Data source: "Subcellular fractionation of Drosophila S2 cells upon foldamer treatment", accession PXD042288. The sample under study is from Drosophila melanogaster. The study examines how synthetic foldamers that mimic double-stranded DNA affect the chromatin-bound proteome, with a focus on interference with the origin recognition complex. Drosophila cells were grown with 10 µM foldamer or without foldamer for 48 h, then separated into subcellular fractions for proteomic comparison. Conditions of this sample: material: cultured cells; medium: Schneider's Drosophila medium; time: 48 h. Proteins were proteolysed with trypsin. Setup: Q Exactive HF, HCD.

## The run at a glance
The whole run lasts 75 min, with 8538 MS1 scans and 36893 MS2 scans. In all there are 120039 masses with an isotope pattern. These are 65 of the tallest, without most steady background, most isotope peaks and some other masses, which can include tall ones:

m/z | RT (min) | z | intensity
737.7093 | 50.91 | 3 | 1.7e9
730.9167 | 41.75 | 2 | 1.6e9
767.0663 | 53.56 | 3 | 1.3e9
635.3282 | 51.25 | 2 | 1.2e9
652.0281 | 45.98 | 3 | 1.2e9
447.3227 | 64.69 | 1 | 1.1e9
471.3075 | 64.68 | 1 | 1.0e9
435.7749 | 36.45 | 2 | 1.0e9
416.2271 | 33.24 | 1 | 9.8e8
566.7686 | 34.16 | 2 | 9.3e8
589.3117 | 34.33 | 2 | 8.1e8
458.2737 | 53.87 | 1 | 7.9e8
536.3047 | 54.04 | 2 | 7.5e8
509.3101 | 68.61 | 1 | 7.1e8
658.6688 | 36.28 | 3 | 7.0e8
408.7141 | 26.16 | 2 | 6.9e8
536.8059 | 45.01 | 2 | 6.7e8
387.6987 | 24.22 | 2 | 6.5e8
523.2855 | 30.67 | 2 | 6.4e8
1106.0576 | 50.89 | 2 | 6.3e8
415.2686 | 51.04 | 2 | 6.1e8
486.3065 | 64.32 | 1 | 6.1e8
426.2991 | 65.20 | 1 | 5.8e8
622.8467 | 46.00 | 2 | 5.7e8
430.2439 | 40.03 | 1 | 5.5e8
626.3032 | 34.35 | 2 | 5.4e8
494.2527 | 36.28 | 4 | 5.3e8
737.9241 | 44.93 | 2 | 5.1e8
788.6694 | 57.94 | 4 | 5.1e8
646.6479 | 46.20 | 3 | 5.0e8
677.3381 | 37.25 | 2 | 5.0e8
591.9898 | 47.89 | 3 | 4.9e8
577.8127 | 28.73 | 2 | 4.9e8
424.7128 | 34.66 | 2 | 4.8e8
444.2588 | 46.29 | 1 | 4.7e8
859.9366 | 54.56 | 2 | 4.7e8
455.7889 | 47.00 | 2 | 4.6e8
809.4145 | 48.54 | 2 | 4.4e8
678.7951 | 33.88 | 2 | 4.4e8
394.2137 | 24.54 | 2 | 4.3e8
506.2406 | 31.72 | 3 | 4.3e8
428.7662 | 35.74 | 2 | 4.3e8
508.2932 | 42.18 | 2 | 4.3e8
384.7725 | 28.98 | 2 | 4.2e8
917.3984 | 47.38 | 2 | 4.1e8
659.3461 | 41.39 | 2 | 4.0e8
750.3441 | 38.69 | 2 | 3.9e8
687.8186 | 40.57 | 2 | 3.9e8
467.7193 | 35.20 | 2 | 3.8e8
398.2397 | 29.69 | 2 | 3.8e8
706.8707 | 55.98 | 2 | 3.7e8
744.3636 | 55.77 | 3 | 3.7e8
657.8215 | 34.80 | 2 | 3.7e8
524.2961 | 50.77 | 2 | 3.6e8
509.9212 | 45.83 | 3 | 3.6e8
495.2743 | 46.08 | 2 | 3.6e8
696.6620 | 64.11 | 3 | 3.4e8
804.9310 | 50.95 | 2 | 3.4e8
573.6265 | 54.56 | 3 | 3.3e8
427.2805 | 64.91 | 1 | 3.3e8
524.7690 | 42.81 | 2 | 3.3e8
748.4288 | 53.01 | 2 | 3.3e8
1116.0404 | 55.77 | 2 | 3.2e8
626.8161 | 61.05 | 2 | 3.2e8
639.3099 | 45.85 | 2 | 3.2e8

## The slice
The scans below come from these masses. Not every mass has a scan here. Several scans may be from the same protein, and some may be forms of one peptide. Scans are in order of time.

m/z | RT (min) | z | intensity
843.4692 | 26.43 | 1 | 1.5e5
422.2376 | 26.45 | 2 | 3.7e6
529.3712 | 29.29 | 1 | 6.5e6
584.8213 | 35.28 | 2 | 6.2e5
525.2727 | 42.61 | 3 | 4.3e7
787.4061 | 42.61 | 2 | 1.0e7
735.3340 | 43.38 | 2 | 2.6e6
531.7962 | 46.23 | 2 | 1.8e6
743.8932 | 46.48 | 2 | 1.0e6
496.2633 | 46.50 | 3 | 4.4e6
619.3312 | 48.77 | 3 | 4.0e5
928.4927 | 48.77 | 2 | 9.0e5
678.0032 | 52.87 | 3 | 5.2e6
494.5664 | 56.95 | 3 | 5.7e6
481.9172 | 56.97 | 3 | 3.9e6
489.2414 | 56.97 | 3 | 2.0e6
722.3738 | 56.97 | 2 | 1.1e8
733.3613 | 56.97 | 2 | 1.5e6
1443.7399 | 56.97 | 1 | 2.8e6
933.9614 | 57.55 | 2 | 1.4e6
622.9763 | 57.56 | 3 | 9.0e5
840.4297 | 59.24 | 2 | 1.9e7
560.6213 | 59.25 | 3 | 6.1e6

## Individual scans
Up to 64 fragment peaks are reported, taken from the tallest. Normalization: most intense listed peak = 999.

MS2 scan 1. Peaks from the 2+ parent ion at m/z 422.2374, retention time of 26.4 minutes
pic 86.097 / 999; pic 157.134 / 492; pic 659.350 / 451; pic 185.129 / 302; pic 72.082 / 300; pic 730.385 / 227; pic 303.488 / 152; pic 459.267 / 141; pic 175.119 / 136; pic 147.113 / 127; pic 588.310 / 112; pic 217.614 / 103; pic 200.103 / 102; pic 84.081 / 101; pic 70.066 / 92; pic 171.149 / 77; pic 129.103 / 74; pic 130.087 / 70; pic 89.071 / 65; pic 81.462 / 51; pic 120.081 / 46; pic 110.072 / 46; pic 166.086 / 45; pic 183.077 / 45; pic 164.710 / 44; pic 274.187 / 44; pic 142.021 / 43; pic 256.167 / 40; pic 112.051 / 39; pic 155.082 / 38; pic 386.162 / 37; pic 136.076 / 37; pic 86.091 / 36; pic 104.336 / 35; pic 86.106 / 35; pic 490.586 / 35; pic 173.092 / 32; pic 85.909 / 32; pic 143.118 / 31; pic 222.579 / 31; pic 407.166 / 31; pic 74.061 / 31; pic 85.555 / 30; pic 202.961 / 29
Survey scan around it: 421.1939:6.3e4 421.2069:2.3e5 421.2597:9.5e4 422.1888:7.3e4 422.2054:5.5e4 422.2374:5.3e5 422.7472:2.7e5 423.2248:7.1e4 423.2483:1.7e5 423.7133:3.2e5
Peak labels: imm L/I (86.097) | a_2+ (157.134) | y_6+ (659.350) | b_2+ (185.129) | imm V (72.082) | y_7+ (730.385) | y_4+ (459.267) | y_1+ (175.119) | y_5+ (588.310) | y_2+ (274.187) | b_3+ (256.167)
Hits:
* LAAENAVR	near certain, 99%

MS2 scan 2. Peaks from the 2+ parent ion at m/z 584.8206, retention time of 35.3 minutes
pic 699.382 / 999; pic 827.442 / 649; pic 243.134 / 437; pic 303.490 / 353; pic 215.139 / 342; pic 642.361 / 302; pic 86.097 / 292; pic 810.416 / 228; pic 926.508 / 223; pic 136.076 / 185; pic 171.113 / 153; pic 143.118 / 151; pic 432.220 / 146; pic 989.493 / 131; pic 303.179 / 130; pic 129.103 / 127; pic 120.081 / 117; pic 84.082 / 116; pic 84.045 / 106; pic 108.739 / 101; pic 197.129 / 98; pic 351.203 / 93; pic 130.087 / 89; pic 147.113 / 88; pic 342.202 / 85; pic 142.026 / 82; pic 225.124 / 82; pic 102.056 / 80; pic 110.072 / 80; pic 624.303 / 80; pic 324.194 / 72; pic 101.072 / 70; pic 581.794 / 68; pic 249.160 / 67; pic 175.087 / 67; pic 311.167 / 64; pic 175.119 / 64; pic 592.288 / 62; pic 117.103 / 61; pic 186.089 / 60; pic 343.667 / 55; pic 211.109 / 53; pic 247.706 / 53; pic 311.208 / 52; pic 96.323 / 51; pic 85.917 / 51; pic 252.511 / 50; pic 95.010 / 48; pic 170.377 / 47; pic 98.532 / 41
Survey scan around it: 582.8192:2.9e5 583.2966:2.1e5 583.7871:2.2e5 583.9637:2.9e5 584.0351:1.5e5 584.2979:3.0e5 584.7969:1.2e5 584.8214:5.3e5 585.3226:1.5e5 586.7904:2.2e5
Peak labels: y_6+ (699.382) | y_7+ (827.442) | b_2+ (243.134) | a_2+ (215.139) | y_5+ (642.361) | imm L/I (86.097) | y_7-NH3+ (810.416) | y_8+ (926.508) | y_3+ (432.220) | y_2+ (303.179) | imm E-H2O (84.045) | b_3+ (342.202) | b_2-H2O+ (225.124) | a_1+ (102.056) | b_3-H2O+ (324.194) | imm Q (101.072) | y_1+ (175.119) | int. QG (186.089)
Hits:
* ELVQGPIEQR	near certain, 99%

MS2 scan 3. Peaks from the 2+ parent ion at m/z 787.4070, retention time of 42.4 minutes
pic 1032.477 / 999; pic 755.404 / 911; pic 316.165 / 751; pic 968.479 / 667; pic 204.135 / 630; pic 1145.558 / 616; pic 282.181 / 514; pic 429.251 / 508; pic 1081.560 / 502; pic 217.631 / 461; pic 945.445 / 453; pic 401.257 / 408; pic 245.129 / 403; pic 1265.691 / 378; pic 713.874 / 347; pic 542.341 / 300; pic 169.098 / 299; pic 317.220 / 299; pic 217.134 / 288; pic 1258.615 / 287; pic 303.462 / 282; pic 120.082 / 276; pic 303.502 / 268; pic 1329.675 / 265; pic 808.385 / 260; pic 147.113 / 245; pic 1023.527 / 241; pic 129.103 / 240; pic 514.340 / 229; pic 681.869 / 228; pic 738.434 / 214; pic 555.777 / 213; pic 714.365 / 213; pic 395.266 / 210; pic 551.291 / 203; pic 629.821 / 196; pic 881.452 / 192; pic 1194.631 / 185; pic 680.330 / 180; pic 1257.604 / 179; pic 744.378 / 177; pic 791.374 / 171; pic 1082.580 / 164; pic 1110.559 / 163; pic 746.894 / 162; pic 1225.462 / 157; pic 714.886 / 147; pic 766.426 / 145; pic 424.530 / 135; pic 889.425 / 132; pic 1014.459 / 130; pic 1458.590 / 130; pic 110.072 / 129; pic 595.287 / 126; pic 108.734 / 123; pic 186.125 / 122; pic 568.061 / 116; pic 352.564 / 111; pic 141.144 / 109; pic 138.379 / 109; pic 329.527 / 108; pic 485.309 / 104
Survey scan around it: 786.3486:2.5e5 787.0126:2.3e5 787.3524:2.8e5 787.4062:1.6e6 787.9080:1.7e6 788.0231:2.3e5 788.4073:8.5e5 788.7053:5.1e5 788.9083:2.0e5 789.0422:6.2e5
Peak labels: y_9+ (1032.477) | precursor-CH4SO++ (755.404) | b_3+ (316.165) | y_9-CH4SO+ (968.479) | y_2+ (204.135) | y_10+ (1145.558) | int. PAL (282.181) | b_4+ (429.251) | y_10-CH4SO+ (1081.560) | y_8+ (945.445) | a_4+ (401.257) | b_2+ (245.129) | y_12-CH4SO+ (1265.691) | y_13++ (713.874) | b_5+ (542.341) | int. PA (169.098) | y_3+ (317.220) | a_2+ (217.134) | imm F (120.082) | y_12+ (1329.675) | y_7+ (808.385) | y_1+ (147.113) | b_9+ (1023.527) | y_1-H2O+ (129.103) | a_5+ (514.340) | y_13-CH4SO++ (681.869) | a_7+ (738.434) | b_10++ (555.777) | b_13++ (714.365) | int. PALL (395.266) | y_5+ (551.291) | y_11++ (629.821) | y_8-CH4SO+ (881.452) | y_6+ (680.330) | b_11+ (1257.604) | y_7-NH3+ (791.374) | b_10+ (1110.559) | b_7+ (766.426) | y_9-H2O+ (1014.459) | imm H (110.072) | y_2-H2O+ (186.125)
Hits:
* FPALLSHQESM[Oxidation]IGK	near certain, 99%

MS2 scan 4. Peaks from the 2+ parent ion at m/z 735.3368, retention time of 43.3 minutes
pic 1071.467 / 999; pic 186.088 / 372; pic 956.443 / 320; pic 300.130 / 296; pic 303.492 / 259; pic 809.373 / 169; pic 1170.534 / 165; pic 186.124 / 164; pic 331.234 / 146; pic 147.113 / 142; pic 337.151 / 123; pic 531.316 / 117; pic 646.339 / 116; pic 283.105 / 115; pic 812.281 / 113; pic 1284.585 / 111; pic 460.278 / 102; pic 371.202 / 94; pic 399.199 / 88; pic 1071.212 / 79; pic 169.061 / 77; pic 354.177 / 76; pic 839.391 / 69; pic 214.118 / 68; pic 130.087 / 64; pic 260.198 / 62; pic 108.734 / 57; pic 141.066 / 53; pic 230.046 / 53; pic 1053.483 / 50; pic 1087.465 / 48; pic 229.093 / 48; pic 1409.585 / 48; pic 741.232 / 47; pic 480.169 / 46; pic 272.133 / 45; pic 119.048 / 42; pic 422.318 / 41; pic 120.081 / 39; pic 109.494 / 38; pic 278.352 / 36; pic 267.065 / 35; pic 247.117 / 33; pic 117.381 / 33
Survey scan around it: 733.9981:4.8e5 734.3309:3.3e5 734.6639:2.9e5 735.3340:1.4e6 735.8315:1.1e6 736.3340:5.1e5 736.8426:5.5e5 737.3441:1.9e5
Peak labels: y_9+ (1071.467) | b_2+ (186.088) | y_8+ (956.443) | b_3+ (300.130) | y_7+ (809.373) | y_10+ (1170.534) | int. NV-CO (186.124) | y_3+ (331.234) | y_1+ (147.113) | y_5+ (531.316) | y_6+ (646.339) | b_3-NH3+ (283.105) | y_11+ (1284.585) | y_4+ (460.278) | a_4+ (371.202) | b_4+ (399.199) | b_2-NH3+ (169.061) | int. NV (214.118) | y_1-NH3+ (130.087) | y_2+ (260.198) | int. NN (229.093) | a_3+ (272.133) | imm F (120.081)
Hits:
* ANNVDFM[Dioxidation]DAEALK	very likely, 90%

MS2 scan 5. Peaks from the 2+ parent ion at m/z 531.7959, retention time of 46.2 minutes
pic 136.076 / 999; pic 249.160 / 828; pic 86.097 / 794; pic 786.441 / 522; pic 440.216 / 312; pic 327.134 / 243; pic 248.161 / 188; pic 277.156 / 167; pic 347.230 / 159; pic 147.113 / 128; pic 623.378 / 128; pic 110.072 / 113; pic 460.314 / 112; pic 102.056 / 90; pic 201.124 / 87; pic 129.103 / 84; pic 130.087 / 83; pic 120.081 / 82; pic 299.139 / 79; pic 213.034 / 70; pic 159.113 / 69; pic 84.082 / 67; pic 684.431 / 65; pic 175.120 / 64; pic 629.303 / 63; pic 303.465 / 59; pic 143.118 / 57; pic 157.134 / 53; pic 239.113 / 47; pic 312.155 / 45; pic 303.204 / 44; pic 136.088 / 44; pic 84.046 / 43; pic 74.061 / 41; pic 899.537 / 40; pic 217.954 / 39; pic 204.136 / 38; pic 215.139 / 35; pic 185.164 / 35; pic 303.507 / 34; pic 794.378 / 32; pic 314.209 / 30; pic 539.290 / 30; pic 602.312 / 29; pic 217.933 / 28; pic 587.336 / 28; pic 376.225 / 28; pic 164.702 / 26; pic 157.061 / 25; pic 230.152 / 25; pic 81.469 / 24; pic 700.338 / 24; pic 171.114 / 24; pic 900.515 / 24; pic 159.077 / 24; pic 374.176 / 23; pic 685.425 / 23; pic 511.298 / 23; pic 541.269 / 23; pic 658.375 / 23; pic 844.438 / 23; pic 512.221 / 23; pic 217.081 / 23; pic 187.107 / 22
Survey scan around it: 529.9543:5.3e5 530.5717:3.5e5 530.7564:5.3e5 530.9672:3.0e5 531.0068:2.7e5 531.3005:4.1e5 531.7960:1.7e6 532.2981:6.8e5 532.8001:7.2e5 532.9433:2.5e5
Peak labels: imm Y (136.076) | a_2+ (249.160) | imm L/I (86.097) | y_6+ (786.441) | b_3+ (440.216) | int. YY (327.134) | y_2+ (248.161) | b_2+ (277.156) | y_3+ (347.230) | y_1+ (147.113) | y_5+ (623.378) | y_4+ (460.314) | int. VT (201.124) | y_1-H2O+ (129.103) | y_1-NH3+ (130.087) | int. YY-CO (299.139) | imm K-NH3 (84.082) | imm T (74.061) | int. LVT (314.209) | int. YYLV (539.290) | int. YLV (376.225) | y_2-H2O+ (230.152)
Hits:
* YIYYLVTK	near certain, 99%

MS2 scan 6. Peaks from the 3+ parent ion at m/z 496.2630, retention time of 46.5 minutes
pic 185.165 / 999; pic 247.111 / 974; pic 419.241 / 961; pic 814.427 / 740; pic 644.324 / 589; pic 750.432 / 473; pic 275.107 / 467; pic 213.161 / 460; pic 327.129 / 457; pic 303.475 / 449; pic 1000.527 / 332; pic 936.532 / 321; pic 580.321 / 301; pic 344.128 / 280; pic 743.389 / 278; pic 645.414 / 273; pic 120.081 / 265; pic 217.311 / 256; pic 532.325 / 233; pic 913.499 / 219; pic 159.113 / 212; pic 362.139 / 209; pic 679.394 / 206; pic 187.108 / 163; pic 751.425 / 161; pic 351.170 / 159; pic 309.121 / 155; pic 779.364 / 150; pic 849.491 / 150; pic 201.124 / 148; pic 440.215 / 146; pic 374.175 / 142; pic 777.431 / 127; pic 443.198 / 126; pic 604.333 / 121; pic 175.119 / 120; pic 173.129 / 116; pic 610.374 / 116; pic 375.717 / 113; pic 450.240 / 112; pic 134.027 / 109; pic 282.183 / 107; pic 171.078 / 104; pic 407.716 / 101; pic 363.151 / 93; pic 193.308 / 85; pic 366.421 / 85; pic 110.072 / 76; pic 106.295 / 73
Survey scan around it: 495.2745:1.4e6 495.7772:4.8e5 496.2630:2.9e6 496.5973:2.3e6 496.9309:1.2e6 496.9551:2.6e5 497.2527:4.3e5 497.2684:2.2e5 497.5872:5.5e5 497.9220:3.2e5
Peak labels: a_2+ (185.165) | y_8+ (814.427) | y_6+ (644.324) | y_8-CH4SO+ (750.432) | b_2+ (213.161) | y_10+ (1000.527) | y_10-CH4SO+ (936.532) | y_6-CH4SO+ (580.321) | int. C[+58.0055]LS-H2O (344.128) | y_7+ (743.389) | y_9+ (913.499) | int. C[+58.0055]LS (362.139) | y_7-CH4SO+ (679.394) | y_3+ (351.170) | y_9-CH4SO+ (849.491) | b_3+ (374.175) | y_8-CH4SO++ (375.717) | y_4+ (450.240) | y_8++ (407.716) | imm H (110.072)
Hits:
* VLC[+58.0055]LSVAVGHVGM[+15.9949]K	very likely, 90%

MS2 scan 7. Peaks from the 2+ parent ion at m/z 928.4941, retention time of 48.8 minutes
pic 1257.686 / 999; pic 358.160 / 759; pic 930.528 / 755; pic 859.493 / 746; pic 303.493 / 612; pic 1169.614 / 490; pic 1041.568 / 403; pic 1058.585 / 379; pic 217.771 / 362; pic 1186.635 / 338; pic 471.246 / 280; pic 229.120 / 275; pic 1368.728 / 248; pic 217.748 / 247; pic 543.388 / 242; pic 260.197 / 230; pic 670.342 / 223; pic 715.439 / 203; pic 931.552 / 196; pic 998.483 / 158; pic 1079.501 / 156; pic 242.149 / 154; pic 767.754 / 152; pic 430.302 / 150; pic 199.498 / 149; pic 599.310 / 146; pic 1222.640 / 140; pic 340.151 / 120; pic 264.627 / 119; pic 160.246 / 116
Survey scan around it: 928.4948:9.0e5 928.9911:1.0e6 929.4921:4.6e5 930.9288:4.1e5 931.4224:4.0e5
Peak labels: y_13+ (1257.686) | b_3+ (358.160) | y_10+ (930.528) | y_9+ (859.493) | y_12-NH3+ (1169.614) | y_11-NH3+ (1041.568) | y_11+ (1058.585) | y_12+ (1186.635) | b_4+ (471.246) | b_2+ (229.120) | y_14-NH3+ (1368.728) | y_5+ (543.388) | y_2+ (260.197) | b_6+ (670.342) | y_7+ (715.439) | int. LQ (242.149) | y_4+ (430.302) | b_5+ (599.310) | b_3-H2O+ (340.151)
Hits:
* LDELQAQQAGSGDIAVLK	near certain, 99%

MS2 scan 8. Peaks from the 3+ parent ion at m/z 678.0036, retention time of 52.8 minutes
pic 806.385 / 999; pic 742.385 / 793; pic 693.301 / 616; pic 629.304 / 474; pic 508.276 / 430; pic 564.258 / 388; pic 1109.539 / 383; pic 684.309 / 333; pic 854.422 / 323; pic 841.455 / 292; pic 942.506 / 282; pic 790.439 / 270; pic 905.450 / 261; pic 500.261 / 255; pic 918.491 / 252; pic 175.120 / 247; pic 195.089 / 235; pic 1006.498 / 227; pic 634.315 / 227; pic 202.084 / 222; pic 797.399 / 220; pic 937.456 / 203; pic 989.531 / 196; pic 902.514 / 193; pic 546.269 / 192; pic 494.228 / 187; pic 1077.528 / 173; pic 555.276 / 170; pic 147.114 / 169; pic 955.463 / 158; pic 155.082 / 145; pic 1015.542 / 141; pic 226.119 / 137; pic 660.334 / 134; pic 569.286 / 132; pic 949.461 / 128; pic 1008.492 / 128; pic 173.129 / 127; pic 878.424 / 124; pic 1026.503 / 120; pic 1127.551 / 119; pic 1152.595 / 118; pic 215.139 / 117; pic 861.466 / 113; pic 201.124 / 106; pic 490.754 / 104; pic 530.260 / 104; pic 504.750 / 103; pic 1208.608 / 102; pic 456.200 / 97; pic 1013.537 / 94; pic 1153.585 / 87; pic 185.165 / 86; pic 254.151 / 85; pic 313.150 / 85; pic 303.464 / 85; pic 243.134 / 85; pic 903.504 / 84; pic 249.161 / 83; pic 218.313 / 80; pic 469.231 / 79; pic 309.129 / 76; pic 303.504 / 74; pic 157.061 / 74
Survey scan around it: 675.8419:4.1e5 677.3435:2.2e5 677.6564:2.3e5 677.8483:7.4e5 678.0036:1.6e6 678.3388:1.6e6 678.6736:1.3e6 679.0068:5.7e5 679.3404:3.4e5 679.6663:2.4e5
Peak labels: y_6+ (806.385) | y_6-CH4SO+ (742.385) | y_5+ (693.301) | y_5-CH4SO+ (629.304) | y_4+ (564.258) | b_11-H2O+ (1109.539) | b_6+ (684.309) | b_8+ (854.422) | y_7-CH4SO+ (841.455) | y_8-CH4SO+ (942.506) | y_7+ (905.450) | y_4-CH4SO+ (500.261) | y_1+ (175.120) | b_2+ (195.089) | y_8+ (1006.498) | b_7+ (797.399) | b_9-H2O+ (937.456) | y_9+ (1077.528) | b_11-H2O++ (555.276) | b_9+ (955.463) | b_5+ (569.286) | b_10-H2O+ (1008.492) | int. TV-CO (173.129) | b_10+ (1026.503) | b_11+ (1127.551) | int. LE-CO (215.139) | int. TV (201.124) | y_9-H2O++ (530.260) | b_10-H2O++ (504.750) | b_12-H2O+ (1208.608) | b_4+ (456.200) | y_9-CH4SO+ (1013.537) | int. LE (243.134) | b_9-H2O++ (469.231) | b_3+ (309.129)
Hits:
* GHNFLDLGTATVLENQM[Oxidation]R	near certain, 99%

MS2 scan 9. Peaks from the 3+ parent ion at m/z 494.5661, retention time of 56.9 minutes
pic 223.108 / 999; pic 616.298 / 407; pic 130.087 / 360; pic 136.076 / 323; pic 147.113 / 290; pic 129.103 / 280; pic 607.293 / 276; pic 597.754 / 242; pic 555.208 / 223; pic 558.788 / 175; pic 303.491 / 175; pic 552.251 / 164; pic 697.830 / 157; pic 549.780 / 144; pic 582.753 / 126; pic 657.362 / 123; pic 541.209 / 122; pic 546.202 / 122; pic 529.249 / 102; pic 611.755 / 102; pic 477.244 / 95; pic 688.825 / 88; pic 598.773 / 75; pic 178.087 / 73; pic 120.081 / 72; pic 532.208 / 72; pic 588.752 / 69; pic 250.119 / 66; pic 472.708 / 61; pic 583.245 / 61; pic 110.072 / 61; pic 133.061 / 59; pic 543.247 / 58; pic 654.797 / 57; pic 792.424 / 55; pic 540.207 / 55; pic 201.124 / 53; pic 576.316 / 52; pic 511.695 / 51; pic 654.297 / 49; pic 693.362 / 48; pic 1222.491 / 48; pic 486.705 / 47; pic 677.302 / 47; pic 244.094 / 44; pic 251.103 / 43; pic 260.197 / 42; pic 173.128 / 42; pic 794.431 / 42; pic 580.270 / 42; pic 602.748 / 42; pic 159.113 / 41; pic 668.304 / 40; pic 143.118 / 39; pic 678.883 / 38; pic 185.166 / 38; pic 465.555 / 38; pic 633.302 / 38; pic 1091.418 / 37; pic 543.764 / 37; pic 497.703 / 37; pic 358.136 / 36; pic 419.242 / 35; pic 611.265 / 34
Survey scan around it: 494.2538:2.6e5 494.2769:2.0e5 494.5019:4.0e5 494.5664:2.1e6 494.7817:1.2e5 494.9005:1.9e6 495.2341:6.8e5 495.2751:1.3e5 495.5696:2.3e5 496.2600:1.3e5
Peak labels: -
Hits: unassigned

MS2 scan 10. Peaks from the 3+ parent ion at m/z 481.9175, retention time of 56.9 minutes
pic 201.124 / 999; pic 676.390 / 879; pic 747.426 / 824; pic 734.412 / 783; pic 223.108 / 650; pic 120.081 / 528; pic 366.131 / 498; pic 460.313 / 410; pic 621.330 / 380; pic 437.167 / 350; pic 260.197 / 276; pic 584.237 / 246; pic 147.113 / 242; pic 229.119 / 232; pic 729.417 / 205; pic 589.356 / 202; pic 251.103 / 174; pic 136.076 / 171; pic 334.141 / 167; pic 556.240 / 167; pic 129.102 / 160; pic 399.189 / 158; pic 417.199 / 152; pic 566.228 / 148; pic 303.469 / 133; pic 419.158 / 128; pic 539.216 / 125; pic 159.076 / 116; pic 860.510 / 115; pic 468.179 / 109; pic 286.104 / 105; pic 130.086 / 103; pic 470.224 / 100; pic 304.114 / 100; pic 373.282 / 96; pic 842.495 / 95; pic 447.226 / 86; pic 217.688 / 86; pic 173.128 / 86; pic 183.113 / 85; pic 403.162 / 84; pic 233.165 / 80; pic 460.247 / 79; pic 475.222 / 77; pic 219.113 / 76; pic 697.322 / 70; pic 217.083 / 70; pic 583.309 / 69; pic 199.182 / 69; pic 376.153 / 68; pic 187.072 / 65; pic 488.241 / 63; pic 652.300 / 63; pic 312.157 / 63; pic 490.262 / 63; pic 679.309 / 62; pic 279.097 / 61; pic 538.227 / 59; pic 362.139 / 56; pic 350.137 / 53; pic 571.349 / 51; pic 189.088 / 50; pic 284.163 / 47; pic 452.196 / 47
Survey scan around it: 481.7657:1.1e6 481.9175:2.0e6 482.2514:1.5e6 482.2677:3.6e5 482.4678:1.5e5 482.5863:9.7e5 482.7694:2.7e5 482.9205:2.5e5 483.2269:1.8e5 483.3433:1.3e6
Peak labels: int. SL (201.124) | y_6+ (676.390) | y_7+ (747.426) | a_2+ (223.108) | imm F (120.081) | b_3+ (366.131) | y_4+ (460.313) | b_4+ (437.167) | y_2+ (260.197) | b_5+ (584.237) | y_1+ (147.113) | y_7-H2O+ (729.417) | y_5+ (589.356) | b_2+ (251.103) | imm Y (136.076) | int. DAF (334.141) | a_5+ (556.240) | y_1-H2O+ (129.102) | int. SESL (417.199) | b_5-H2O+ (566.228) | b_4-H2O+ (419.158) | int. AS (159.076) | y_8+ (860.510) | int. SES-H2O (286.104) | y_1-NH3+ (130.086) | int. SES (304.114) | y_3+ (373.282) | y_8-H2O+ (842.495) | int. DAFL (447.226) | int. SL-CO (173.128) | int. SL-H2O (183.113) | int. AF (219.113) | b_6+ (697.322) | int. SE (217.083) | int. DA (187.072) | b_6-H2O+ (679.309) | int. YD (279.097) | int. YDA (350.137) | y_5-H2O+ (571.349) | int. SE-CO (189.088)
Hits:
* SYDAFLASESLIK	near certain, 99%

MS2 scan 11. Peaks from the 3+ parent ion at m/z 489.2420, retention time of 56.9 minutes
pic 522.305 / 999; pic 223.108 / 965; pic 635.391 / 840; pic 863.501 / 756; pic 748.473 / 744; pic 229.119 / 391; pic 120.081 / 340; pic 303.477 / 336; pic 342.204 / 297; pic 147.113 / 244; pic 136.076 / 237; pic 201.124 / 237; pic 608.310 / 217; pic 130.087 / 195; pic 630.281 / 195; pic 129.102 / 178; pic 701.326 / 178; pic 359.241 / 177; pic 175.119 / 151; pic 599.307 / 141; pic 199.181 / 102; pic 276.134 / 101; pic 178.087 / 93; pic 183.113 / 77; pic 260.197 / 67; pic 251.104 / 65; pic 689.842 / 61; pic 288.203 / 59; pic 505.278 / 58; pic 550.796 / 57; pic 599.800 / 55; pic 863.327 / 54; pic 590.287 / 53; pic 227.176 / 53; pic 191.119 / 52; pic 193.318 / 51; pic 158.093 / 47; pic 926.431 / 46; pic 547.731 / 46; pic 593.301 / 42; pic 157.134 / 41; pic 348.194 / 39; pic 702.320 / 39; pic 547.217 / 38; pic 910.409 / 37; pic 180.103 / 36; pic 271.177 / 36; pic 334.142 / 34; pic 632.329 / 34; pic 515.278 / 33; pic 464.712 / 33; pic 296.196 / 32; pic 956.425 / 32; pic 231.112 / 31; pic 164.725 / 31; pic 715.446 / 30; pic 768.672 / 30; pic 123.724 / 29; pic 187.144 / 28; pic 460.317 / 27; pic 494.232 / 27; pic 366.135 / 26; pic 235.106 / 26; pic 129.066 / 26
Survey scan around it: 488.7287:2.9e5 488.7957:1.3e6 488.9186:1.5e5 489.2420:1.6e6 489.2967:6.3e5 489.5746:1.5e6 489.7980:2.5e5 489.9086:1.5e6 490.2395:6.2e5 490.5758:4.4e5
Against scan 10, this peptide measures about 21.97 Da heavier. Shared peaks include scan 10's b_2+, b_3+, y_1+, y_2+ and y_4+.
Peak labels: a_2+ (223.108) | imm F (120.081) | y_1+ (147.113) | imm Y (136.076) | y_11++ (608.310) | y_1-NH3+ (130.087) | y_1-H2O+ (129.102) | y_11-H2O++ (599.307) | y_2+ (260.197) | b_2+ (251.104) | y_12++ (689.842) | y_10++ (550.796) | y_11-NH3++ (599.800) | int. DAF (334.142) | y_9++ (515.278) | y_3++ (187.144) | y_4+ (460.317) | b_3+ (366.135)
Hits:
* SYDAFLASESLIK, carrying a sodium ion in place of a proton (+21.982 Da) at an undetermined site	very likely, 90%

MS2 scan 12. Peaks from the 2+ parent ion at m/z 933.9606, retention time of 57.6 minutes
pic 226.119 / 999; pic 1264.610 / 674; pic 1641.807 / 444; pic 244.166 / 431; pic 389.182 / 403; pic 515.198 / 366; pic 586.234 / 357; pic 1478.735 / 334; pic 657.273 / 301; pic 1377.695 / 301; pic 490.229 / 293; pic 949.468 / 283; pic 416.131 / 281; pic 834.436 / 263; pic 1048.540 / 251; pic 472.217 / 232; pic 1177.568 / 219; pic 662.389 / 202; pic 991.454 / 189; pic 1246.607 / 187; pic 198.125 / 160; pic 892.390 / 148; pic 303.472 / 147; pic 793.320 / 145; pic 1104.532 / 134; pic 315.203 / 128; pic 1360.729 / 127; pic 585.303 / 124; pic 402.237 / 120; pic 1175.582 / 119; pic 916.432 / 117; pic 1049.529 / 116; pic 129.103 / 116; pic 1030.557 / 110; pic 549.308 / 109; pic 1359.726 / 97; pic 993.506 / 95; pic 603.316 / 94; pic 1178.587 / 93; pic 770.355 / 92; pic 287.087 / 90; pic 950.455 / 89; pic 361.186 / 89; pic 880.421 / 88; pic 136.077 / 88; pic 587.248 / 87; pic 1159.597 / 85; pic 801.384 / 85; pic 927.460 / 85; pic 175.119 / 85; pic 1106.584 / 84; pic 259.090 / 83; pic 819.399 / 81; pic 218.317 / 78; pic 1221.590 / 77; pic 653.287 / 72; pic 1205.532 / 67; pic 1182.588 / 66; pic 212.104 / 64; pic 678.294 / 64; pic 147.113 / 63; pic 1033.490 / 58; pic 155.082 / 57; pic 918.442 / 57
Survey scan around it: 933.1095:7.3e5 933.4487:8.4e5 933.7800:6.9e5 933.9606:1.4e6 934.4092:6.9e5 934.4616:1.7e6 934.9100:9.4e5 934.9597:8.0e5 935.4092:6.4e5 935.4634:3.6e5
Peak labels: b_2+ (226.119) | y_12+ (1264.610) | y_15+ (1641.807) | y_2+ (244.166) | b_3+ (389.182) | y_14+ (1478.735) | y_13+ (1377.695) | b_4+ (490.229) | y_9+ (949.468) | y_8+ (834.436) | y_10+ (1048.540) | b_4-H2O+ (472.217) | y_11+ (1177.568) | y_6+ (662.389) | y_12-H2O+ (1246.607) | a_2+ (198.125) | y_3+ (315.203) | b_5-H2O+ (585.303) | y_4+ (402.237) | y_1-H2O+ (129.103) | y_5+ (549.308) | b_5+ (603.316) | a_3+ (361.186) | imm Y (136.077) | b_7-H2O+ (801.384) | b_7+ (819.399) | b_11+ (1205.532) | y_1+ (147.113) | b_9+ (1033.490)
Hits:
* PQYTLSEVDGDLFSAPK	near certain, 99%

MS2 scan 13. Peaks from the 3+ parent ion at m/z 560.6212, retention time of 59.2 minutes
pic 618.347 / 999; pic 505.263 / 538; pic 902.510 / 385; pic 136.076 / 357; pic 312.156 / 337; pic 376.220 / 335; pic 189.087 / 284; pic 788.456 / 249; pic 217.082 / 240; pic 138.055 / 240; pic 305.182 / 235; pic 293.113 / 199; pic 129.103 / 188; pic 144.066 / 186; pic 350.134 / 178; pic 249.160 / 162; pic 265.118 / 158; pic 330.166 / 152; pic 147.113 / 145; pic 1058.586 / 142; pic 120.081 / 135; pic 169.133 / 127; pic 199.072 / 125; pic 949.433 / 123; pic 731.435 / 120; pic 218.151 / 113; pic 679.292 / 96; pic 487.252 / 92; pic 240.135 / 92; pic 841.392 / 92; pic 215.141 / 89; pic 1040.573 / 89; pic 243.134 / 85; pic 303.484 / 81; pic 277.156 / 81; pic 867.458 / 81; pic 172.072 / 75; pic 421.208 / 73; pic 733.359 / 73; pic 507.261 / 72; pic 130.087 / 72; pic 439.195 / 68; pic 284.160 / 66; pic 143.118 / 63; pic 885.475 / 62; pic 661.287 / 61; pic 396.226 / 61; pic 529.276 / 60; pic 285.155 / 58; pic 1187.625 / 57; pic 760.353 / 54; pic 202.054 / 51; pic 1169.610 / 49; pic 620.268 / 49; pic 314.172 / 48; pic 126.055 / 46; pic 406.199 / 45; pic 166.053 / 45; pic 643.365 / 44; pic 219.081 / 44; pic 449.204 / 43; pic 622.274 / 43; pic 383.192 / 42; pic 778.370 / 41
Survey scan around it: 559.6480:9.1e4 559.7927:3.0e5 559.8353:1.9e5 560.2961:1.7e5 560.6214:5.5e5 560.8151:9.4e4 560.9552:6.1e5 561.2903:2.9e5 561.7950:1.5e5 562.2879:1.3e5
Peak labels: y_6+ (618.347) | y_5+ (505.263) | imm Y (136.076) | b_3-H2O+ (312.156) | y_4+ (376.220) | a_2+ (189.087) | y_8+ (788.456) | b_2+ (217.082) | y_3+ (305.182) | int. YE (293.113) | y_1-H2O+ (129.103) | int. YEG (350.134) | int. LY-CO (249.160) | int. YE-CO (265.118) | b_3+ (330.166) | y_1+ (147.113) | y_11+ (1058.586) | b_2-H2O+ (199.072) | b_9+ (949.433) | y_7+ (731.435) | y_2+ (218.151) | b_6+ (679.292) | y_5-H2O+ (487.252) | int. TL (215.141) | y_11-H2O+ (1040.573) | int. LE (243.134) | int. LY (277.156) | int. NG (172.072) | y_1-NH3+ (130.087) | y_9-NH3+ (885.475) | b_6-H2O+ (661.287) | int. NGL (285.155) | y_12+ (1187.625) | b_7-H2O+ (760.353) | y_12-H2O+ (1169.610) | int. LEA (314.172) | int. LYE (406.199) | int. YEGV (449.204) | b_5+ (622.274) | b_7+ (778.370)
Hits:
* DTLYEGVNGLLEASAK	near certain, 99%

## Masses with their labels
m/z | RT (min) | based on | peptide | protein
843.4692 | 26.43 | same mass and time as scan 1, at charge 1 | LAAENAVR | eIF3h
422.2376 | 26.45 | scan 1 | LAAENAVR | eIF3h
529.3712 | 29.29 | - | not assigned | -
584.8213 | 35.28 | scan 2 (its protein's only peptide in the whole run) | ELVQGPIEQR | SD08037p (Q960C1) (rests on one peptide)
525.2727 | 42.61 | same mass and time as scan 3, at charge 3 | FPALLSHQESM[Oxidation]IGK | RpL10Ab
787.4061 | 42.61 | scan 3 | FPALLSHQESM[Oxidation]IGK | RpL10Ab
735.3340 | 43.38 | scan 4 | ANNVDFM[Dioxidation]DAEALK | RpL10Ab
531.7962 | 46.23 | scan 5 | YIYYLVTK | Targ1
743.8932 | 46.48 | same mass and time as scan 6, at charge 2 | VLC[+58.0055]LSVAVGHVGM[+15.9949]K | RpL10Ab
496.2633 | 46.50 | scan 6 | VLC[+58.0055]LSVAVGHVGM[+15.9949]K | RpL10Ab
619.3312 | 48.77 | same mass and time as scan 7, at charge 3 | LDELQAQQAGSGDIAVLK | Targ1
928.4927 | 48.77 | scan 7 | LDELQAQQAGSGDIAVLK | Targ1
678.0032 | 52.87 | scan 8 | GHNFLDLGTATVLENQM[Oxidation]R | eIF3h
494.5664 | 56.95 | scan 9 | not assigned | -
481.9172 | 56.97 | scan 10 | SYDAFLASESLIK | RpL10Ab
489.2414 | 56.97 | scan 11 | SYDAFLASESLIK, carrying a sodium ion in place of a proton (+21.982 Da) at an undetermined site | RpL10Ab
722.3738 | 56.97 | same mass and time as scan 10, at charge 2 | SYDAFLASESLIK | RpL10Ab
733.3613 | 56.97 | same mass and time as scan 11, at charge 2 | SYDAFLASESLIK and a sodium ion in place of a proton (+21.982 Da), position not fixed by the fragments | RpL10Ab
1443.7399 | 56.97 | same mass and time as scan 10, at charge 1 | SYDAFLASESLIK | RpL10Ab
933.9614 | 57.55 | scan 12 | PQYTLSEVDGDLFSAPK | Targ1
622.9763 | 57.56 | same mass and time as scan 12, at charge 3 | PQYTLSEVDGDLFSAPK | Targ1
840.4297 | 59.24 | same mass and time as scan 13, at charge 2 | DTLYEGVNGLLEASAK | RpL10Ab
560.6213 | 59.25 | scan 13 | DTLYEGVNGLLEASAK | RpL10Ab

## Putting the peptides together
- Scans 1 and 8: 2 peptides of Eukaryotic translation initiation factor 3 subunit H (eIF3h, Q9U9Q4). These scans cover residues 208-225 and 262-269 of its 338 residues.
- Scans 3, 4, 6, 10, 11 and 13: 5 peptides of Large ribosomal subunit protein uL1 (RpL10Ab, Q9VTP4). These scans cover residues 8-23, 79-91, 106-118, 134-147 and 162-175 of its 217 residues.
- Scans 5, 7 and 12: 3 peptides of ADP-ribose glycohydrolase OARD1 (Targ1, Q8IPU1). These scans cover residues 25-41, 70-87 and 92-99 of its 161 residues.